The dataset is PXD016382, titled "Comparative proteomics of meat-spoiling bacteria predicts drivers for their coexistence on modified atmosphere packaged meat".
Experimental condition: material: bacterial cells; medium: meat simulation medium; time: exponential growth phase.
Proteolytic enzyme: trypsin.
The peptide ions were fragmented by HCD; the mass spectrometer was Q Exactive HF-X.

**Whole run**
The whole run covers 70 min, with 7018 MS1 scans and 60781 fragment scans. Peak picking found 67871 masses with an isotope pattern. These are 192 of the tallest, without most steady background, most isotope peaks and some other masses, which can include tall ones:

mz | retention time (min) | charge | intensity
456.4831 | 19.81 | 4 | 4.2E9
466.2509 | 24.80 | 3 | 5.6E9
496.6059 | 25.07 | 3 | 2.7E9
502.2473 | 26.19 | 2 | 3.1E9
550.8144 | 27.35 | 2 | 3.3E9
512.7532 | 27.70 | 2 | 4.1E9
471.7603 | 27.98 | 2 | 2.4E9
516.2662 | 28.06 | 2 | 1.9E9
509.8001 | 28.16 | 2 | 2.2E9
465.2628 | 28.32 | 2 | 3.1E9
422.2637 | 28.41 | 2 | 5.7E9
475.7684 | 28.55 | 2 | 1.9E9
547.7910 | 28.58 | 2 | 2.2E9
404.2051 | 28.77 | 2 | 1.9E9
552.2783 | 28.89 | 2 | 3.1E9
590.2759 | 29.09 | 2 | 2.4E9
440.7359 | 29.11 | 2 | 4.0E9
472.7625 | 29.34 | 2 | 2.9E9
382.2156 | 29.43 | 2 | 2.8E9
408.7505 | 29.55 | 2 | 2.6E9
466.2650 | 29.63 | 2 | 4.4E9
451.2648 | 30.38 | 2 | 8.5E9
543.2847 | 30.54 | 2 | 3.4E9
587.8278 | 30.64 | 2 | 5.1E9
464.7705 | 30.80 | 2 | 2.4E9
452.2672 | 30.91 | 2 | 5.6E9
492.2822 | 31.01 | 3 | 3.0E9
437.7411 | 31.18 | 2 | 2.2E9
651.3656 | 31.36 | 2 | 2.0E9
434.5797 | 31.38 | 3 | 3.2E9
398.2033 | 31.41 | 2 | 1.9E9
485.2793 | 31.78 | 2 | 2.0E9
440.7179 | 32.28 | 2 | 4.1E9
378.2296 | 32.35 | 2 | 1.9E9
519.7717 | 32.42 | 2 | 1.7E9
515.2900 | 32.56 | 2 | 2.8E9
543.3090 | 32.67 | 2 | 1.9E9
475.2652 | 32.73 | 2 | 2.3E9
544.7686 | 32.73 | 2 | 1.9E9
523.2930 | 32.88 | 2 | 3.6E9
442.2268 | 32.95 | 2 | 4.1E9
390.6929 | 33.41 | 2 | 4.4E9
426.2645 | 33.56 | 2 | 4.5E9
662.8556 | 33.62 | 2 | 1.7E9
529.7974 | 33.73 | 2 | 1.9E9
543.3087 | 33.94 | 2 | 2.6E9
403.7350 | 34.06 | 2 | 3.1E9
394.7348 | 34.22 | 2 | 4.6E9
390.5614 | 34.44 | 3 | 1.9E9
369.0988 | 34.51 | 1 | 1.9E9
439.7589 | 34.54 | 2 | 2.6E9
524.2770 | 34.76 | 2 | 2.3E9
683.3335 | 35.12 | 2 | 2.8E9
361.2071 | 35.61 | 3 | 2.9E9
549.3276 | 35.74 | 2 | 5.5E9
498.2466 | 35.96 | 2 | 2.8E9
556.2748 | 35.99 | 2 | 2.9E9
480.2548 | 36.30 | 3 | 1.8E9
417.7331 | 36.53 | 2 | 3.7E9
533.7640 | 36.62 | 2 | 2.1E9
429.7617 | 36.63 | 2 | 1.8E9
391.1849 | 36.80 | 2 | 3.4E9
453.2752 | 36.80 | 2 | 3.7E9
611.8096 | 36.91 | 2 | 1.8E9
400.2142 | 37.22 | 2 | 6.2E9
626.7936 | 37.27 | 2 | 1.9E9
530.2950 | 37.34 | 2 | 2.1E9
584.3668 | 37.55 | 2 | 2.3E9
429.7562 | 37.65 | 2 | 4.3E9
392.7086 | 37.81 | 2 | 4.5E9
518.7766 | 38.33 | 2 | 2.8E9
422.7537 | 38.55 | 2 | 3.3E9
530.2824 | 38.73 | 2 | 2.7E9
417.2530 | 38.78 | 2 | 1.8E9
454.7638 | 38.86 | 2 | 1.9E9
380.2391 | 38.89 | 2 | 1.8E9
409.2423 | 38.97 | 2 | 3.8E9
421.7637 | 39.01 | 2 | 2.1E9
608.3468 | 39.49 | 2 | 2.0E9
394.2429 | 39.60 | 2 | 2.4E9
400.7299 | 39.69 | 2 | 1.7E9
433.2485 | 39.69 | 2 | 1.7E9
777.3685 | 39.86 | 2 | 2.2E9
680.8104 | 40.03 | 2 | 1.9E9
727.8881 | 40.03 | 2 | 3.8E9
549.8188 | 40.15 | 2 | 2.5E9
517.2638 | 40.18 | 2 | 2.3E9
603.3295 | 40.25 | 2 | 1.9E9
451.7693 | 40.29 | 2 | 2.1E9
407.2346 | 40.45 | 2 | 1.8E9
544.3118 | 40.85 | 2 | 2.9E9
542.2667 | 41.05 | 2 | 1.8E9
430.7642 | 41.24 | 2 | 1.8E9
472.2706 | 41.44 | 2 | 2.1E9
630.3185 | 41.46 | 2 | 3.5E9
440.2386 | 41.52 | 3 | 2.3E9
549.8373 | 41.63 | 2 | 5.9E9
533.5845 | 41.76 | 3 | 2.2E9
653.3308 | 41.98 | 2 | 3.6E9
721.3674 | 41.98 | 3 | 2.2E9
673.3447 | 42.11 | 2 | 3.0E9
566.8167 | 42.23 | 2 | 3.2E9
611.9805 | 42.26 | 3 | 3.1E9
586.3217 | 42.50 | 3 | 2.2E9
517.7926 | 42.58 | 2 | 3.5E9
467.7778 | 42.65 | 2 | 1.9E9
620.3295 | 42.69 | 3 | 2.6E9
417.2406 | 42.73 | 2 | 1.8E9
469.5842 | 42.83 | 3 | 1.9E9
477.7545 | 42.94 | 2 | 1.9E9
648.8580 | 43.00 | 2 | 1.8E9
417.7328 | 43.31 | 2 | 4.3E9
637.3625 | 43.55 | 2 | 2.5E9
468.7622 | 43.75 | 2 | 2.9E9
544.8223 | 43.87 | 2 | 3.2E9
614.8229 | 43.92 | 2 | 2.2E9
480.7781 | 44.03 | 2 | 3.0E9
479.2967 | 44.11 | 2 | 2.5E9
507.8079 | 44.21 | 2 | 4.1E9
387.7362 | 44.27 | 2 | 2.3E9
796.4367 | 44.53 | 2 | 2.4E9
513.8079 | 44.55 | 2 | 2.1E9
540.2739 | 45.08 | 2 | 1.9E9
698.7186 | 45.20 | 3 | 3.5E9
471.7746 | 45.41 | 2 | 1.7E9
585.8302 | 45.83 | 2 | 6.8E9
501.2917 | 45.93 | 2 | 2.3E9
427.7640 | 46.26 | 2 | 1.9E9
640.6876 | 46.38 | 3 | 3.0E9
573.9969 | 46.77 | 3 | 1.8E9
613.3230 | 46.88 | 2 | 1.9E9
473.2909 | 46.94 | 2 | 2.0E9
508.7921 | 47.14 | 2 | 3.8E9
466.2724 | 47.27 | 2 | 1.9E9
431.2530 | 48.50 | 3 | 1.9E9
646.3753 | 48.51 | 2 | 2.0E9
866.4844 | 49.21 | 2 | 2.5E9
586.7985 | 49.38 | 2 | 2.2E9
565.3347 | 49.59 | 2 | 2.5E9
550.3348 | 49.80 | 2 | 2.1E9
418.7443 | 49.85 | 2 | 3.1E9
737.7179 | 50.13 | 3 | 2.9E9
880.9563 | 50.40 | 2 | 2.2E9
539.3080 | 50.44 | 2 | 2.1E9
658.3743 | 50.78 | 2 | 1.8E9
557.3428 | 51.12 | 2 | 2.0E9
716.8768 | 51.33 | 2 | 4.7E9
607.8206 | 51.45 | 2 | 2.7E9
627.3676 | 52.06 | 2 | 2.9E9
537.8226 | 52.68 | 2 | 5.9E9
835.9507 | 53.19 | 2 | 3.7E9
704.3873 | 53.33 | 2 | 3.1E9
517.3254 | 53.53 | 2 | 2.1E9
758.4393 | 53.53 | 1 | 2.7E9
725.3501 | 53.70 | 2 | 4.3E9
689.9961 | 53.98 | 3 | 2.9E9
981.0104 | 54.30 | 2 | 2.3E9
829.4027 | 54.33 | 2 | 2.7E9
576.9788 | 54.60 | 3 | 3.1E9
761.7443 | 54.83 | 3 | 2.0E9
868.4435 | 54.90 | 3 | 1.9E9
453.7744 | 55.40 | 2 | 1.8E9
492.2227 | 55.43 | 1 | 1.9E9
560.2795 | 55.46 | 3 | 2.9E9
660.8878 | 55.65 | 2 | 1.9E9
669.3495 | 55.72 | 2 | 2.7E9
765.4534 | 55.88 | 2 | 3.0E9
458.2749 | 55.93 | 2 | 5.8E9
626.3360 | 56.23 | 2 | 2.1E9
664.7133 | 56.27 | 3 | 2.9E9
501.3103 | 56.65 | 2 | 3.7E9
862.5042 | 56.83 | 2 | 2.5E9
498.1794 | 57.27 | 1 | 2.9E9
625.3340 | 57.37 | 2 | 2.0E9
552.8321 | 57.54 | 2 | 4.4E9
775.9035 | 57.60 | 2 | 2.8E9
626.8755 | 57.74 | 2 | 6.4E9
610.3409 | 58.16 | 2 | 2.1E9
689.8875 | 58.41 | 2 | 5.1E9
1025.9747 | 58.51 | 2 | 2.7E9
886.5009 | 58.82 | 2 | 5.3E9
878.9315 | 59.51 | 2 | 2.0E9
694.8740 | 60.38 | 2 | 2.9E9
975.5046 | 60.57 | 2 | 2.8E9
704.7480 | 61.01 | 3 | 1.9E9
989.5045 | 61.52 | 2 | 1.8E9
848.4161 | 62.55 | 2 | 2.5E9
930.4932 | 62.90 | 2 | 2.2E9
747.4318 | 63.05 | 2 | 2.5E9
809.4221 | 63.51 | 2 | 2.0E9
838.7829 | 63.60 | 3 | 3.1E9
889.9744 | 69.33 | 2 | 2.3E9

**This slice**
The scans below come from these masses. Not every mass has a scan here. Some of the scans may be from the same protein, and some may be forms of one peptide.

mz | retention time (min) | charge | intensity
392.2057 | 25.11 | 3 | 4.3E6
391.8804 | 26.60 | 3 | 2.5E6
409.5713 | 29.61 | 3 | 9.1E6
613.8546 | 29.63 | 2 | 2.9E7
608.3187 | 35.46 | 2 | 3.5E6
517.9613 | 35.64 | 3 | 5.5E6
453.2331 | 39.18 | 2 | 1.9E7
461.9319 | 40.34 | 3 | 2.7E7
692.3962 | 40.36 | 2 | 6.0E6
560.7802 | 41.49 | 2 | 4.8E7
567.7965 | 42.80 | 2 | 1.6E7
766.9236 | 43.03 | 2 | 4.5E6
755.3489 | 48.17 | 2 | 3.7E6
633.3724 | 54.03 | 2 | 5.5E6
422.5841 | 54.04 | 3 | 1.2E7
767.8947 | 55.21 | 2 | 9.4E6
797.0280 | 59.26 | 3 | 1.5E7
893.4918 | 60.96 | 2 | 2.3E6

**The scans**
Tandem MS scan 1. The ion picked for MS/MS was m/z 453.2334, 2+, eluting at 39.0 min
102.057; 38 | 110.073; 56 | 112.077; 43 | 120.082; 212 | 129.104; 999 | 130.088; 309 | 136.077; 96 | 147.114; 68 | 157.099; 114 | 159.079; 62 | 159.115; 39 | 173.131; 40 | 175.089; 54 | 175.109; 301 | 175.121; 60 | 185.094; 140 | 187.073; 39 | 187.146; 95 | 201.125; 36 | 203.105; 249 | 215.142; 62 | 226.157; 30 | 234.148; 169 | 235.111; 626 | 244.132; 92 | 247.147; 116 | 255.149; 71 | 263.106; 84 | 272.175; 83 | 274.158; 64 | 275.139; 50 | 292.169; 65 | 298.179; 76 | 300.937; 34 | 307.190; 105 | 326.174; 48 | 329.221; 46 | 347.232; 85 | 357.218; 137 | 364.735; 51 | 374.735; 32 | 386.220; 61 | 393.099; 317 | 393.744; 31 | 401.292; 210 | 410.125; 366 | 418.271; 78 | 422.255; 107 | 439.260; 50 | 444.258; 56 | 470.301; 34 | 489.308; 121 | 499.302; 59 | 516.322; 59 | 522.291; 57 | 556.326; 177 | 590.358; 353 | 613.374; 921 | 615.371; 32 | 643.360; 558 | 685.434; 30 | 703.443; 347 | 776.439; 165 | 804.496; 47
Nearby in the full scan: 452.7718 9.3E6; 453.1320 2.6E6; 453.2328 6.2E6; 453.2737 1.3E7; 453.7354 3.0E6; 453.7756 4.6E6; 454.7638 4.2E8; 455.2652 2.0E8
Best match: DFSGLNPR (confidence 0.99)
Peak assignments: 120.08 [imm(F)], 175.12 [y1], 235.11 [a2], 255.15 [y2-17], 263.11 [b2], 272.18 [y2], 386.22 [y3], 499.30 [y4], 556.33 [y5], 643.36 [y6]
Probable second peptide in the scan: TTLTAAISK, charge 2, m/z 453.27; its peaks: 147.11 [y1], 203.11 [b2], 234.15 [y2], 347.23 [y3], 418.27 [y4], 489.31 [y5], 590.36 [y6], 703.44 [y7], 804.50 [y8]

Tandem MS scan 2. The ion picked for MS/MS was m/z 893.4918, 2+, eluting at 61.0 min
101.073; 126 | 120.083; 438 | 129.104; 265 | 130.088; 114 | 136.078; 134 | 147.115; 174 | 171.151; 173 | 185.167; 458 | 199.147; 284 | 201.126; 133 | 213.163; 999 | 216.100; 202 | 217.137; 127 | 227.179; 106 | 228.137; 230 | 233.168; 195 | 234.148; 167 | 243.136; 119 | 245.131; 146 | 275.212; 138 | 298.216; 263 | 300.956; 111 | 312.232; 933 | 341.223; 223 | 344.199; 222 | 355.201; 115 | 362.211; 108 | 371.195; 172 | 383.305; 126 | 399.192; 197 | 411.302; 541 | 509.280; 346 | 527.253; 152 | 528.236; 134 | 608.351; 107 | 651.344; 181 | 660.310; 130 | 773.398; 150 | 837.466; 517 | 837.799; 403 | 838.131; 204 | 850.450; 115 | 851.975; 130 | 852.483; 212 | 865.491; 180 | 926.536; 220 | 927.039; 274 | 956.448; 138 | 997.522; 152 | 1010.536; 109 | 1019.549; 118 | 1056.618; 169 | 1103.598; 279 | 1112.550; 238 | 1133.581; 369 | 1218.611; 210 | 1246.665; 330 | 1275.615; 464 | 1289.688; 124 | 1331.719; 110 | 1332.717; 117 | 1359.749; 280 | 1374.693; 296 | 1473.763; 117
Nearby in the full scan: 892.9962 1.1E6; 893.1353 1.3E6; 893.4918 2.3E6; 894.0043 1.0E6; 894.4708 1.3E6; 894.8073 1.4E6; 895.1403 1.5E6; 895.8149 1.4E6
Best match: IVVVVYDFNQVFQSK as its M+1 isotope (confidence 0.99)
Peak assignments: 101.07 [imm(Q)], 120.08 [imm(F)], 129.10 [y1-18], 130.09 [y1-17], 136.08 [imm(Y)], 147.12 [y1], 171.15 [internal VV-28], 185.17 [a2], 199.15 [internal VV], 213.16 [b2], 216.10 [internal QS], 228.14 [internal QV], 234.15 [y2], 298.22 [internal VVV], 312.23 [b3], 344.20 [y3-18], 362.21 [y3], 383.31 [a4], 411.30 [b4], 509.28 [y4], 608.35 [y5], 850.45 [y7], 997.52 [y8], 1112.55 [y9], 1275.62 [y10], 1374.69 [y11], 1473.76 [y12]

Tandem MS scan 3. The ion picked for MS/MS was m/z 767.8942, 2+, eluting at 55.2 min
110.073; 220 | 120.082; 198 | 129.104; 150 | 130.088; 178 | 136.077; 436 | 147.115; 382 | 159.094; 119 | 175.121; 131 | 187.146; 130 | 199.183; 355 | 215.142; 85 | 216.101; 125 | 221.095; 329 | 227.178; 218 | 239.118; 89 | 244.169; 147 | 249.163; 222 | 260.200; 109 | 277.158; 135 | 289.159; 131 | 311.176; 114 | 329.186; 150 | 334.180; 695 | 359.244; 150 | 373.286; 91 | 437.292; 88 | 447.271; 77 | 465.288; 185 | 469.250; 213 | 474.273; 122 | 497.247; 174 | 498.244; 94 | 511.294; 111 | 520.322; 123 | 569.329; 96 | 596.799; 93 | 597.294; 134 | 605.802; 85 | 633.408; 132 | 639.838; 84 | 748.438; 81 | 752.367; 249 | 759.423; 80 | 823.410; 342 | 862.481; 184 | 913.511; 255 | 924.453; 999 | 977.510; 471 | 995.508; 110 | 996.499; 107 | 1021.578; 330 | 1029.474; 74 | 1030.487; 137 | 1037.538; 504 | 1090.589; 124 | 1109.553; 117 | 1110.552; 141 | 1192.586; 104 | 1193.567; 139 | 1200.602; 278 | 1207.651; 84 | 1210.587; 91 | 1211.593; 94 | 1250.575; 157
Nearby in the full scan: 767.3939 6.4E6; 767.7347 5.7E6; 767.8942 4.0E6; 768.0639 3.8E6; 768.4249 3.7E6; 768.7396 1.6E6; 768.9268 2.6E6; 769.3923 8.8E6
Best match: YGLYITAYDDALR as its M+1 isotope (confidence 0.65); else YGLYLTAYDDALR as its M+1 isotope (confidence 0.35)
Peak assignments for the first candidate: 136.08 [imm(Y)], 175.12 [y1], 221.10 [b2], 334.18 [b3], 359.24 [y3], 469.25 [a4], 474.27 [y4], 497.25 [b4], 752.37 [y6], 823.41 [y7], 924.45 [y8], 1037.54 [y9], 1200.60 [y10]

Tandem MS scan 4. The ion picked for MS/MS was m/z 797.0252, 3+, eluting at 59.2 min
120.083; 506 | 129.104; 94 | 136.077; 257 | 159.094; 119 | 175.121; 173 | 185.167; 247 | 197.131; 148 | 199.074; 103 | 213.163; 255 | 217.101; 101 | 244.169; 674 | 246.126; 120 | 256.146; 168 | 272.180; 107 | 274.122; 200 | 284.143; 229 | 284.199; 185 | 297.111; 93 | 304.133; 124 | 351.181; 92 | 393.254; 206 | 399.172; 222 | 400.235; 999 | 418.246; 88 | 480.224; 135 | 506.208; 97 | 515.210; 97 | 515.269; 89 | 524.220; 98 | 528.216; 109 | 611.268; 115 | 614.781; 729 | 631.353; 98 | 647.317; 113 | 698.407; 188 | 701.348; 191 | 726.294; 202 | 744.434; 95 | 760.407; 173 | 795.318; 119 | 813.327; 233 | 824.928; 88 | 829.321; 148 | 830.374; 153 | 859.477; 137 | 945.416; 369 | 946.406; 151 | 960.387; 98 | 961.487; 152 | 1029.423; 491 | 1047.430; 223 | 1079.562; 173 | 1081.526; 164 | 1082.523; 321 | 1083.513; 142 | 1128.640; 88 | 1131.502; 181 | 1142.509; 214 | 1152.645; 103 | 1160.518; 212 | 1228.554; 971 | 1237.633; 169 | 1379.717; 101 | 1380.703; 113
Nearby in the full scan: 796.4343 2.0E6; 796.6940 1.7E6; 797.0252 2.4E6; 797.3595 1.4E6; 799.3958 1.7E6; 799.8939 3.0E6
Best match: HNVEMDSFSLPWDEWDPQR as its M+1 isotope (confidence 0.99)
Peak assignments: 120.08 [imm(F)], 159.09 [imm(W)], 175.12 [y1], 256.15 [internal PW-28], 284.14 [internal PW], 351.18 [b3], 399.17 [internal PWD], 400.24 [y3], 480.22 [b4], 515.21 [b9-18^2], 515.27 [y4], 524.22 [b9^2], 528.22 [internal PWDE], 611.27 [b5], 614.78 [y9^2], 701.35 [y5], 726.29 [b6], 795.32 [b7-18], 813.33 [b7], 829.32 [internal PWDEWD], 945.42 [y7], 946.41 [y15-17^2], 960.39 [b8], 1029.42 [b9-18], 1047.43 [b9], 1131.50 [y8], 1142.51 [b10-18], 1160.52 [b10], 1228.55 [y9]

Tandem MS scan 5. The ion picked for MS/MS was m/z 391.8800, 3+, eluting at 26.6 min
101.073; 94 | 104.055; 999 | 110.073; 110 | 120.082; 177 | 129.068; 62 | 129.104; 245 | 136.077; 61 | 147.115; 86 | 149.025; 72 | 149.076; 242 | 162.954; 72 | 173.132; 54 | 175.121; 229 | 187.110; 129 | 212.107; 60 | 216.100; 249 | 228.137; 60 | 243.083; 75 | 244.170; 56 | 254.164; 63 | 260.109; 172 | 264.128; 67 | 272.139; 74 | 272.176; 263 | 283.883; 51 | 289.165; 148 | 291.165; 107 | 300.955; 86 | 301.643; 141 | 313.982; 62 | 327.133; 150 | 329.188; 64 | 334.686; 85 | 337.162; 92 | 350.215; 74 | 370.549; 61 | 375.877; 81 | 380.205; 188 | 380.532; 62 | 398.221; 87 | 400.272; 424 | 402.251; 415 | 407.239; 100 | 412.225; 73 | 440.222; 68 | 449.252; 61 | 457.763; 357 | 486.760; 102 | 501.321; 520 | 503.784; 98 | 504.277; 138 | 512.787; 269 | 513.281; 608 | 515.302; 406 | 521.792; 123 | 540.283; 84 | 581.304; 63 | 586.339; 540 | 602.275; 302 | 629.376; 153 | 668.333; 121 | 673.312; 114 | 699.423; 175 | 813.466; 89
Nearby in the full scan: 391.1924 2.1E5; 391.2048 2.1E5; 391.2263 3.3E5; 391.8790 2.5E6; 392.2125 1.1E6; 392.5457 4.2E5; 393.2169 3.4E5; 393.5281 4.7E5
Best match: MQTNLADKPR (confidence 0.99)
Peak assignments: 101.07 [imm(Q)], 104.06 [imm(M)], 175.12 [y1], 216.10 [internal TN], 228.14 [internal NL], 243.08 [b2-17], 260.11 [b2], 272.18 [y2], 329.19 [internal TNL], 350.22 [y6^2], 400.27 [y3], 407.24 [y7^2], 412.23 [internal ADKP], 449.25 [y8-17^2], 457.76 [y8^2], 512.79 [y9-18^2], 513.28 [y9-17^2], 515.30 [y4], 521.79 [y9^2], 586.34 [y5], 699.42 [y6], 813.47 [y7]
Probable second peptide in the scan: RPGSM(ox)GAVINR, charge 3, m/z 391.88; its peaks: 254.16 [b2], 289.17 [y2], 398.22 [b4], 402.25 [y3], 501.32 [y4], 602.28 [b6], 629.38 [y6]

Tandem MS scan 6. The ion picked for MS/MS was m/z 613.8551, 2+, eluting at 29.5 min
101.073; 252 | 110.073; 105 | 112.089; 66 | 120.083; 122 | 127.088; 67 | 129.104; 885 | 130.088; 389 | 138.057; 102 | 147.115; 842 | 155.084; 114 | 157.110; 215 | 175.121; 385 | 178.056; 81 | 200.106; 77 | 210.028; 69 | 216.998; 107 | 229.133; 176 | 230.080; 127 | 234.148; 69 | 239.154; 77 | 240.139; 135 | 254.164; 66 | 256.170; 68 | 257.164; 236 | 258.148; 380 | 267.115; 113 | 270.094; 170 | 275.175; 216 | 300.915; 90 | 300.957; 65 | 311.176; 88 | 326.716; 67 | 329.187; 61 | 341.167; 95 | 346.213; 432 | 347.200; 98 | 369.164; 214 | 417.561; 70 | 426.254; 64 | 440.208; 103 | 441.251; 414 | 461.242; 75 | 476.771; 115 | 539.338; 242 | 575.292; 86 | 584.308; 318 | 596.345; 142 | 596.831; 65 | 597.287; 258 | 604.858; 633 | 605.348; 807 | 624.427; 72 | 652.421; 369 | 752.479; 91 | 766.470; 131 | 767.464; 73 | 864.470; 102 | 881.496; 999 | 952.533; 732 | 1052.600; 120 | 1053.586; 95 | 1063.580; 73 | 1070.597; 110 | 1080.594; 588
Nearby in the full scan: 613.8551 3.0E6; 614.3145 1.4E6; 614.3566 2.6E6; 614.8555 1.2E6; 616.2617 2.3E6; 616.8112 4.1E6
Best match: RPTALINDAQK (confidence 0.99)
Peak assignments: 101.07 [imm(Q)], 112.09 [imm(R-17)], 129.10 [y1-18], 130.09 [y1-17], 147.12 [y1], 200.11 [internal AQ], 230.08 [internal ND], 254.16 [b2], 257.16 [y2-18], 258.15 [y2-17], 275.18 [y2], 326.72 [b6^2], 329.19 [y3-17], 346.21 [y3], 426.25 [b4], 441.25 [b8^2], 461.24 [y4], 476.77 [b9^2], 539.34 [b5], 575.29 [y5], 624.43 [a6], 652.42 [b6], 766.47 [b7], 864.47 [b8-17], 881.50 [b8], 952.53 [b9], 1052.60 [a10], 1070.60 [y10], 1080.59 [b10]

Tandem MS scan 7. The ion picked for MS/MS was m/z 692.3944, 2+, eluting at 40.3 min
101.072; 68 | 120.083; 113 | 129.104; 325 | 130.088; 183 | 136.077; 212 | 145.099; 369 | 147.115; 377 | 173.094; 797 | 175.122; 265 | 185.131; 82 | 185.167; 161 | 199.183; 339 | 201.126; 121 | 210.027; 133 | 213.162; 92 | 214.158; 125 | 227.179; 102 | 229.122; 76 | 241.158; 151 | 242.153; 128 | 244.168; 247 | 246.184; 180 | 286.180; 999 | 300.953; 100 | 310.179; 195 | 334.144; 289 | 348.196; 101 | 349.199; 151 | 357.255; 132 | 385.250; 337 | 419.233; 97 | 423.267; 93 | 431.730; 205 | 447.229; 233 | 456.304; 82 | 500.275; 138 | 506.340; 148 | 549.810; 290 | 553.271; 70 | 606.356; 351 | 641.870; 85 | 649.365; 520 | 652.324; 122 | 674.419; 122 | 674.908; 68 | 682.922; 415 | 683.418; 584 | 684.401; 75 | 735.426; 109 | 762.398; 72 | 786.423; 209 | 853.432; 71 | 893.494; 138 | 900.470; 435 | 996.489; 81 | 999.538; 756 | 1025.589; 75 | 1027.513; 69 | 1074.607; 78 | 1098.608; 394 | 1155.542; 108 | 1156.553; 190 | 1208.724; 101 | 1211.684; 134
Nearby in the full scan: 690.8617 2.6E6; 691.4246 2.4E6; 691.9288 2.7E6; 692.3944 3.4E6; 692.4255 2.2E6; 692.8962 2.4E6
Best match: TALVVNHPELYK (confidence 0.99)
Peak assignments: 129.10 [y1-18], 130.09 [y1-17], 136.08 [imm(Y)], 145.10 [a2], 147.12 [y1], 173.09 [b2], 185.13 [internal AL], 185.17 [internal LV-28], 213.16 [internal LV], 286.18 [b3], 310.18 [y2], 357.26 [a4], 385.25 [b4], 423.27 [y3], 500.28 [y8^2], 549.81 [y9^2], 606.36 [y10^2], 641.87 [y11^2], 649.37 [y5], 735.43 [b7], 786.42 [y6], 900.47 [y7], 999.54 [y8], 1074.61 [b10], 1098.61 [y9], 1211.68 [y10]

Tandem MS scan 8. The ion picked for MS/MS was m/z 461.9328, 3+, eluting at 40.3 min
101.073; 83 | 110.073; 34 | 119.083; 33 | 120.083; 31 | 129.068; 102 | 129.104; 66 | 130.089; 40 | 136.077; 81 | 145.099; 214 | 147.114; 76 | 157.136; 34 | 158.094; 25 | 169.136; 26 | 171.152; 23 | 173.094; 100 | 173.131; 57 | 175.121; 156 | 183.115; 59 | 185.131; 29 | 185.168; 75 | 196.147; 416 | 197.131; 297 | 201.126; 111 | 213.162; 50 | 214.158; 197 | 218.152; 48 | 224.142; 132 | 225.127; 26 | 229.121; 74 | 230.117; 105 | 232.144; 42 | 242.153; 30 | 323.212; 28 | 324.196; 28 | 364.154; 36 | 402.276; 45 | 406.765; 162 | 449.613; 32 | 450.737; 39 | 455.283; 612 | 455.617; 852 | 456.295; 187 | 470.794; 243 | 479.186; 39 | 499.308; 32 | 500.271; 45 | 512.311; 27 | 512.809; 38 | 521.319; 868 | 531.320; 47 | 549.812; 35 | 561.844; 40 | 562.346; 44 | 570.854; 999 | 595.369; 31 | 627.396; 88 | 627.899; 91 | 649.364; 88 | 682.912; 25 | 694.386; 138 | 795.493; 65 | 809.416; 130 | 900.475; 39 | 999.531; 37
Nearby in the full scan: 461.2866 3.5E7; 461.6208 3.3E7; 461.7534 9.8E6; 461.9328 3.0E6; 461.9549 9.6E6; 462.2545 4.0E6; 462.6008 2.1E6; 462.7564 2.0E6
The same neutral mass as scan 7, at another charge and at about the same time. Shared peaks include that scan's b2, y1, y5, y7, y8, y8^2 and y9^2.
Best match: TALVVNHPELYK (confidence 0.90)
Peak assignments: 110.07 [imm(H)], 129.10 [y1-18], 130.09 [y1-17], 136.08 [imm(Y)], 145.10 [a2], 147.11 [y1], 173.09 [b2], 450.74 [y7^2], 500.27 [y8^2], 549.81 [y9^2], 649.36 [y5], 900.48 [y7], 999.53 [y8]
Probable second peptide in the scan: LDYEAIAK, charge 2, m/z 461.75; its peaks: 218.15 [y2], 229.12 [b2], 402.28 [y4], 531.32 [y5], 694.39 [y6], 809.42 [y7]

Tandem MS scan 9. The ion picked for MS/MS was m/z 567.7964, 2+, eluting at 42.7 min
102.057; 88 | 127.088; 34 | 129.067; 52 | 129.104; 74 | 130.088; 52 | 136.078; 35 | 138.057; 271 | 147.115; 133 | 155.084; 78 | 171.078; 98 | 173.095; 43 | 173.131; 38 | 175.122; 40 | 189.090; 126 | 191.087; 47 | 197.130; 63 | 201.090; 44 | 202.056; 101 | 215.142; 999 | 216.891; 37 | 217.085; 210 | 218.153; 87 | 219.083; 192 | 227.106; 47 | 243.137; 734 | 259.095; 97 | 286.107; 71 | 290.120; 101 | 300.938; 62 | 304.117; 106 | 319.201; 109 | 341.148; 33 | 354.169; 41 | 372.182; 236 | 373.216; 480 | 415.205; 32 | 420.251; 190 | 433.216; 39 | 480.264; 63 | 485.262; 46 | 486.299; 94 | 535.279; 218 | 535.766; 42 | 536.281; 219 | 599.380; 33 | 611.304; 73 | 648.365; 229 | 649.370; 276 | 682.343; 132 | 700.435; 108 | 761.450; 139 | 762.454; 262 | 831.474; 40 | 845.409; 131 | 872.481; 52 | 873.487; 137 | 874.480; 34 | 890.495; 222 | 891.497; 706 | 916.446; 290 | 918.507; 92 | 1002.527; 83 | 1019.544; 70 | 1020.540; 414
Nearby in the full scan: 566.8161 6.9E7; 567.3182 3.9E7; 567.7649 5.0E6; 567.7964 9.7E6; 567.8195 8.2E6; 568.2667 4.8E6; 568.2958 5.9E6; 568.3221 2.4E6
Best match: TDSMTIIPEK (confidence 0.90)
Peak assignments: 102.06 [imm(E)], 129.10 [y1-18], 130.09 [y1-17], 147.12 [y1], 189.09 [a2], 217.09 [b2], 286.11 [b3-18], 304.12 [b3], 373.22 [y3], 486.30 [y4], 599.38 [y5], 700.44 [y6], 831.47 [y7], 918.51 [y8]
Probable second peptide in the scan: IEELLDTTAK, charge 2, m/z 566.82; its peaks: 218.15 [y2], 243.14 [b2], 319.20 [y3], 372.18 [b3], 420.25 [y4], 535.28 [y5], 648.37 [y6], 761.45 [y7], 890.50 [y8], 1019.54 [y9]

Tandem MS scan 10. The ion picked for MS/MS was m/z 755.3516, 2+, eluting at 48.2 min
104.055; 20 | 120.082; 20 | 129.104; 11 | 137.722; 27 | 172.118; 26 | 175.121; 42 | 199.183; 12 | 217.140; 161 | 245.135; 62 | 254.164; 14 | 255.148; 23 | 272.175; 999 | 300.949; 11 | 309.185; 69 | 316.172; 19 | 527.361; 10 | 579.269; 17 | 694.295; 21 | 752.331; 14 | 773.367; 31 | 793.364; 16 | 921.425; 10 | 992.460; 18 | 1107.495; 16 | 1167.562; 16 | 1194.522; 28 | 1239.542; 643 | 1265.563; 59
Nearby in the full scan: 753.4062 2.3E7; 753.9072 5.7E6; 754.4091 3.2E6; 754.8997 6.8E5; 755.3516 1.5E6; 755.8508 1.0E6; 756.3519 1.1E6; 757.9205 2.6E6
Best match: MIASDAQVDWMDK (confidence 0.99)
Peak assignments: 104.06 [imm(M)], 129.10 [y1-18], 217.14 [a2], 245.14 [b2], 316.17 [b3], 579.27 [y4], 694.30 [y5], 793.36 [y6], 921.43 [y7], 992.46 [y8], 1107.50 [y9], 1194.52 [y10], 1265.56 [y11]

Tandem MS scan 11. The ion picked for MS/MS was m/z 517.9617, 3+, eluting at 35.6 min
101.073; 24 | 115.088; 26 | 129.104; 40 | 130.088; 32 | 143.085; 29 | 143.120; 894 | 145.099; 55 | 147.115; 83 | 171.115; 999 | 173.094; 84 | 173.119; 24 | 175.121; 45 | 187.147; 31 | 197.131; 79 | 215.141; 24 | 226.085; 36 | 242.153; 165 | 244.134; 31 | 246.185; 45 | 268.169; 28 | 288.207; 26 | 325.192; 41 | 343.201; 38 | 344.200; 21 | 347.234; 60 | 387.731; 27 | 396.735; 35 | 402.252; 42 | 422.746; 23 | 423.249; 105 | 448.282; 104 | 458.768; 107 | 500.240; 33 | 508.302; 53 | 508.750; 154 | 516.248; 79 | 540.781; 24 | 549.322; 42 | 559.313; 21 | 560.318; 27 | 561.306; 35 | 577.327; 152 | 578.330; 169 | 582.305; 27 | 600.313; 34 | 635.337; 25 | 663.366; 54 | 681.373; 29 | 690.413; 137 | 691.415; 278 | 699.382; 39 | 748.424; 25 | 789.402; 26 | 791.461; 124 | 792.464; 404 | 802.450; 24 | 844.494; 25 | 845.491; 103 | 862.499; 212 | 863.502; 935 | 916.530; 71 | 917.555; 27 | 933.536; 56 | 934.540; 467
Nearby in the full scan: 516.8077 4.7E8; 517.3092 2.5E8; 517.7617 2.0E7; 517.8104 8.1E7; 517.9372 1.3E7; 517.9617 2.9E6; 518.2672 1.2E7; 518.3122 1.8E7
Best match: YLPEIGSKNFNLR as its M+1 isotope (confidence 0.40); else QQHAVAIIQGAAGTGK as its M+2 isotope (confidence 0.25)
Peak assignments for the first candidate: 175.12 [y1], 288.21 [y2], 402.25 [y3], 549.32 [y4], 663.37 [y5], 791.46 [y6], 792.46 [y6+i]

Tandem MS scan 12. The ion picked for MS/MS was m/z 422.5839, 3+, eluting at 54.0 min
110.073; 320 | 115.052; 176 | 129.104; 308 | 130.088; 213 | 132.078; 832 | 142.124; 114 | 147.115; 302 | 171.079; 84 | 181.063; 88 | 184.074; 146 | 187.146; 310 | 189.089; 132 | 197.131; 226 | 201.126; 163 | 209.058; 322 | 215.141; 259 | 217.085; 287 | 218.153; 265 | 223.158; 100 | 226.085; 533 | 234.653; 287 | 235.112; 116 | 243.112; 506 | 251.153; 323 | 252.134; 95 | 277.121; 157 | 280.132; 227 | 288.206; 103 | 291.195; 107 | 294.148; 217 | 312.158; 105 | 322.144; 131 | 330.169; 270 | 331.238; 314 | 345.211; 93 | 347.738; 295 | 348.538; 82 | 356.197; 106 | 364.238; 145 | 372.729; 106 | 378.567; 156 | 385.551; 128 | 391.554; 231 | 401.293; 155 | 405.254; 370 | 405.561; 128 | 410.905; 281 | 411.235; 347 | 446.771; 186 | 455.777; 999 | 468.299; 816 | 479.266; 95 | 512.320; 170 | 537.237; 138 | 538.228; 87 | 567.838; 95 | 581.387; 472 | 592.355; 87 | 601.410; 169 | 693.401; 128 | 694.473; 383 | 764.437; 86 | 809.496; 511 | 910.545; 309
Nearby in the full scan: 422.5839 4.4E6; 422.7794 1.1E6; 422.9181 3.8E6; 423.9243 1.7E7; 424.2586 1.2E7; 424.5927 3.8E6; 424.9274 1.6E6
Best match: NQLTDLIHLAK (confidence 0.99)
Peak assignments: 110.07 [imm(H)], 129.10 [y1-18], 130.09 [y1-17], 147.12 [y1], 187.15 [internal LT-28], 189.09 [internal TD-28], 197.13 [internal LT-18], 201.13 [y2-17], 215.14 [internal LT], 217.09 [internal TD], 218.15 [y2], 223.16 [internal IH-28], 226.09 [b2-17], 234.65 [y4^2], 243.11 [b2], 251.15 [internal IH], 291.20 [y5^2], 312.16 [internal LTD-18], 330.17 [internal LTD], 331.24 [y3], 347.74 [y6^2], 356.20 [b3], 364.24 [internal LIH], 405.25 [y7^2], 446.77 [y8-18^2], 455.78 [y8^2], 468.30 [y4], 479.27 [internal DLIH], 512.32 [y9^2], 567.84 [y10-17^2], 581.39 [y5], 694.47 [y6], 809.50 [y7], 910.55 [y8]

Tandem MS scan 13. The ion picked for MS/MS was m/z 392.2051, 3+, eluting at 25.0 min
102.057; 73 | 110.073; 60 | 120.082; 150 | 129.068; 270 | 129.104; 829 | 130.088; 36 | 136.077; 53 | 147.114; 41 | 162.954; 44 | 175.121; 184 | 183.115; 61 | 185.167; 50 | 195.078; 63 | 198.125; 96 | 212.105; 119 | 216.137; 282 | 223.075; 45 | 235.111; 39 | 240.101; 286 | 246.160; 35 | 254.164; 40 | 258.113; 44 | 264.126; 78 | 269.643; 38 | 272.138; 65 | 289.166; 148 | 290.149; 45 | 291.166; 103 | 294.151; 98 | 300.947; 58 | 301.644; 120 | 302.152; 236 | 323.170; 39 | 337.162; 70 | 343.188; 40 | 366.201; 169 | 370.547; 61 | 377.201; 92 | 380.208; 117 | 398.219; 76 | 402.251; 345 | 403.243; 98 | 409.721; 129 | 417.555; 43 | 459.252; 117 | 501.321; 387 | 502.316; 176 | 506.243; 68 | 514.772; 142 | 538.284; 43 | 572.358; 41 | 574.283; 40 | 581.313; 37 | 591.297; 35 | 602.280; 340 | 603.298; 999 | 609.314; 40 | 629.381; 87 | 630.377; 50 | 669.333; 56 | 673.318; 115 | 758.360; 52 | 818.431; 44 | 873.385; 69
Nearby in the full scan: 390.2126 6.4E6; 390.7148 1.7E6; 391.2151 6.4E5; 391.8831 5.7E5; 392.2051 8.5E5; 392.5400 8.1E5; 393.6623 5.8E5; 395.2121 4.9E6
Best match: EQVSKPEMAR (confidence 0.99)
Peak assignments: 102.06 [a1], 175.12 [y1], 240.10 [b2-18], 246.16 [y2], 258.11 [b2], 302.15 [y5^2], 366.20 [y6^2], 377.20 [y3], 409.72 [y7^2], 459.25 [y8^2], 506.24 [y4], 514.77 [y9-17^2], 603.30 [y5], 818.43 [y7]

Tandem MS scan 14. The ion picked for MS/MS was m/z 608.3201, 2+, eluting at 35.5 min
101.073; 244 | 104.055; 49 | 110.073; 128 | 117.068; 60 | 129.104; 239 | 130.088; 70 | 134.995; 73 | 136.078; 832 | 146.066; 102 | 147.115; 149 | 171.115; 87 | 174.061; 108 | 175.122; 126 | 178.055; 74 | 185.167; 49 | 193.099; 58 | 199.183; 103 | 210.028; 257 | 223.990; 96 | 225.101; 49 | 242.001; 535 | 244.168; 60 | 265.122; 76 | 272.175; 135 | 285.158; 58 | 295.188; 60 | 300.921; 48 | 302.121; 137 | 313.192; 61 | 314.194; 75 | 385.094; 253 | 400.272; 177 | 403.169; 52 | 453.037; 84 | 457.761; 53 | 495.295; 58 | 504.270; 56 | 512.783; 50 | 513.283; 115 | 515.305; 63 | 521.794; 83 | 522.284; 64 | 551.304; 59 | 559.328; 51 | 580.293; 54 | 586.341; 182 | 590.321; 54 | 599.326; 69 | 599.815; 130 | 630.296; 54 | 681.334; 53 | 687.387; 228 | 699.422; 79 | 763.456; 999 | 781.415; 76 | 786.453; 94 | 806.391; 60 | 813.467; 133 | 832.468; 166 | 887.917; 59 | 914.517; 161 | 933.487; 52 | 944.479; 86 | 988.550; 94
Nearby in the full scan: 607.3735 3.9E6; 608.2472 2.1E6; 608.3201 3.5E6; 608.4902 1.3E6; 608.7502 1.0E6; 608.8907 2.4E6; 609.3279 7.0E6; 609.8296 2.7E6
Relative to scan 5, the neutral mass is about 42.01 Da heavier. The peaks in common include scan 5's y2, y3, y4, y5, y6, y7, y8^2 and y9^2. Shifted by that mass: that scan's b2 to 302.12.
Best match: (ac)-MQTNLADKPR (confidence 0.99)
Peak assignments: 101.07 [imm(Q)], 104.06 [imm(M)], 146.07 [a1], 174.06 [b1], 175.12 [y1], 272.18 [y2], 285.16 [y5-17^2], 302.12 [b2], 400.27 [y3], 403.17 [b3], 457.76 [y8^2], 512.78 [y9-18^2], 513.28 [y9-17^2], 515.31 [y4], 521.79 [y9^2], 586.34 [y5], 630.30 [b5], 699.42 [y6], 813.47 [y7], 914.52 [y8]

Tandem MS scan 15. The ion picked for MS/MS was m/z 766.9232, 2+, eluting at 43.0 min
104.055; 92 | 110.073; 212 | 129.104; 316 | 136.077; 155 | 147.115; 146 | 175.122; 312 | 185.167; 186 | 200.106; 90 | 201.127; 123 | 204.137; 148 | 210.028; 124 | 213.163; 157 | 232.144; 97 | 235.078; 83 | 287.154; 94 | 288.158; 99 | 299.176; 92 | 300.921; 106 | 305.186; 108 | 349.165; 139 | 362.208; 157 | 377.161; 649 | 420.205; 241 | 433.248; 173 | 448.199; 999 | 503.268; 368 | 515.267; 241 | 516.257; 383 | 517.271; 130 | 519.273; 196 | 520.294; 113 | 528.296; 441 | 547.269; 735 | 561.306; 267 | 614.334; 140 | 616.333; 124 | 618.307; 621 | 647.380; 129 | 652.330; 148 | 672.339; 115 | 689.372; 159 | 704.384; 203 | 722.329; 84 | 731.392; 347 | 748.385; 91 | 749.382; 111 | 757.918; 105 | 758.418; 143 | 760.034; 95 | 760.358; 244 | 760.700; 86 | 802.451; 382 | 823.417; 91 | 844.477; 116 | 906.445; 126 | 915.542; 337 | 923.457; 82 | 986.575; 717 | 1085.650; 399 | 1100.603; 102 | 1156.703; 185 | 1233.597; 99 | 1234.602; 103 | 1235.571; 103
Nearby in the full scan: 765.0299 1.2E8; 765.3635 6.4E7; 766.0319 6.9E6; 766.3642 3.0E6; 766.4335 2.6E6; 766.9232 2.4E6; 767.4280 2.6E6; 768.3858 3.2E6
Best match: (pyro)-QQHAVAIIQGAAGTGK (confidence 0.99)
Peak assignments: 110.07 [imm(H)], 129.10 [y1-18], 147.12 [y1], 200.11 [internal GAA], 204.14 [y2], 288.16 [y3-17], 299.18 [internal IQG], 305.19 [y3], 349.17 [a3], 362.21 [y4], 377.16 [b3], 420.21 [a4], 433.25 [y5], 448.20 [b4], 519.27 [a5], 547.27 [b5], 561.31 [y7], 618.31 [b6], 647.38 [y14^2], 672.34 [y8-17], 689.37 [y8], 731.39 [b7], 757.92 [precursor-18^2], 758.42 [precursor-18^2+i], 802.45 [y9], 844.48 [b8], 915.54 [y10], 986.58 [y11], 1085.65 [y12], 1100.60 [b11]

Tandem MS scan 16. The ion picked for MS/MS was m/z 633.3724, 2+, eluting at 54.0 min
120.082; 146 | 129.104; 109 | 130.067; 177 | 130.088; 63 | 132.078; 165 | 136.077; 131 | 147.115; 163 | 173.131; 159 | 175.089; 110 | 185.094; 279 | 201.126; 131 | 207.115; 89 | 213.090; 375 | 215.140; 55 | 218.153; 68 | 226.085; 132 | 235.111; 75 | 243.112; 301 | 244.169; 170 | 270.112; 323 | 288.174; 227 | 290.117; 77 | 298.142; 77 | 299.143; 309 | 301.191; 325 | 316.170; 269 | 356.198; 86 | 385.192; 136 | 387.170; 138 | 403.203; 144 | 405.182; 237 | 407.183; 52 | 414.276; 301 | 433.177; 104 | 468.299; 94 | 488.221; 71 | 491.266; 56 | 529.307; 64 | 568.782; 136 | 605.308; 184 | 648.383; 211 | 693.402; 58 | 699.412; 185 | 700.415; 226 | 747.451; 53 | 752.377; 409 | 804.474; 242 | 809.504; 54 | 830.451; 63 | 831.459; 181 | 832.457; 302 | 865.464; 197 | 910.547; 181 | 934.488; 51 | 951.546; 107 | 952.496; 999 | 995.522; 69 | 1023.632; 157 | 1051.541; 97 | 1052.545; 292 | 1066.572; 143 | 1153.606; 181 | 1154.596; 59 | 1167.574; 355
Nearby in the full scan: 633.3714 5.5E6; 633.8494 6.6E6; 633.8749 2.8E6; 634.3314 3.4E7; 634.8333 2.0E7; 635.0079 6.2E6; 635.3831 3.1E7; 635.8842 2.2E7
Same neutral mass as scan 12, at another charge and at about the same time. Recurring here: scan 12's b2, b3, y1, y2, y4, y7 and y8.
Best match: NQLTDLIHLAK (confidence 0.90)
Peak assignments: 129.10 [y1-18], 130.09 [y1-17], 147.12 [y1], 201.13 [y2-17], 218.15 [y2], 226.09 [b2-17], 243.11 [b2], 356.20 [b3], 468.30 [y4], 809.50 [y7], 910.55 [y8], 1023.63 [y9]
Probable second peptide in the scan: ISDFGVGMTLVK, charge 2, m/z 633.85; its peaks: 648.38 [y6], 747.45 [y7], 804.47 [y8], 951.55 [y9], 1066.57 [y10], 1153.61 [y11]

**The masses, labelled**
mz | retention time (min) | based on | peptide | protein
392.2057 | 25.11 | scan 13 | EQVSKPEMAR | MFS transporter (A0AB35FZ55)
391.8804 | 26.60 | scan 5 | MQTNLADKPR | MFS transporter (A0AB35FZ55)
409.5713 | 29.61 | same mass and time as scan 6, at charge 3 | RPTALINDAQK | DUF2075 domain-containing protein (A0AB35FY09)
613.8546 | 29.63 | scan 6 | RPTALINDAQK | DUF2075 domain-containing protein (A0AB35FY09)
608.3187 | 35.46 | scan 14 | (ac)-MQTNLADKPR | MFS transporter (A0AB35FZ55)
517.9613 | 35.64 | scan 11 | YLPEIGSKNFNLR as its M+1 isotope (only a guess) | -
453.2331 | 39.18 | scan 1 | DFSGLNPR | DUF2075 domain-containing protein (A0AB35FY09)
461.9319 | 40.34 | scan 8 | TALVVNHPELYK | DUF2075 domain-containing protein (A0AB35FY09)
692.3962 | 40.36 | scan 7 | TALVVNHPELYK | DUF2075 domain-containing protein (A0AB35FY09)
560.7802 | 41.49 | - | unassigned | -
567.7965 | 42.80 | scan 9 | TDSMTIIPEK | DUF2075 domain-containing protein (A0AB35FY09)
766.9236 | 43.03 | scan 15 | (pyro)-QQHAVAIIQGAAGTGK | DUF2075 domain-containing protein (A0AB35FY09)
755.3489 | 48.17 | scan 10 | MIASDAQVDWMDK | DUF2075 domain-containing protein (A0AB35FY09)
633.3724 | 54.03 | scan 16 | NQLTDLIHLAK | DUF2075 domain-containing protein (A0AB35FY09)
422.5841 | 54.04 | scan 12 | NQLTDLIHLAK | DUF2075 domain-containing protein (A0AB35FY09)
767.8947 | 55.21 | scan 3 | YGLYITAYDDALR as its M+1 isotope (I or L uncertain) | DUF2075 domain-containing protein (A0AB35FY09)
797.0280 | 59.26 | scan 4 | HNVEMDSFSLPWDEWDPQR as its M+1 isotope | DUF2075 domain-containing protein (A0AB35FY09)
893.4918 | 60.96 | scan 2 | IVVVVYDFNQVFQSK as its M+1 isotope | DUF2075 domain-containing protein (A0AB35FY09)

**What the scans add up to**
- Scans 1, 2, 3, 4, 6, 7, 8, 9, 10, 12, 15 and 16: 10 peptides of DUF2075 domain-containing protein (KII88_03155, A0AB35FY09). These scans cover residues 36-51, 70-81, 89-96, 100-110, 140-165, 193-205, 261-279, 320-329 and 366-378 of its 388 residues.
- Scans 5, 13 and 14: 2 peptides of MFS transporter (KII88_05105, A0AB35FZ55). These scans cover residues 1-10 and 205-214 of its 406 residues.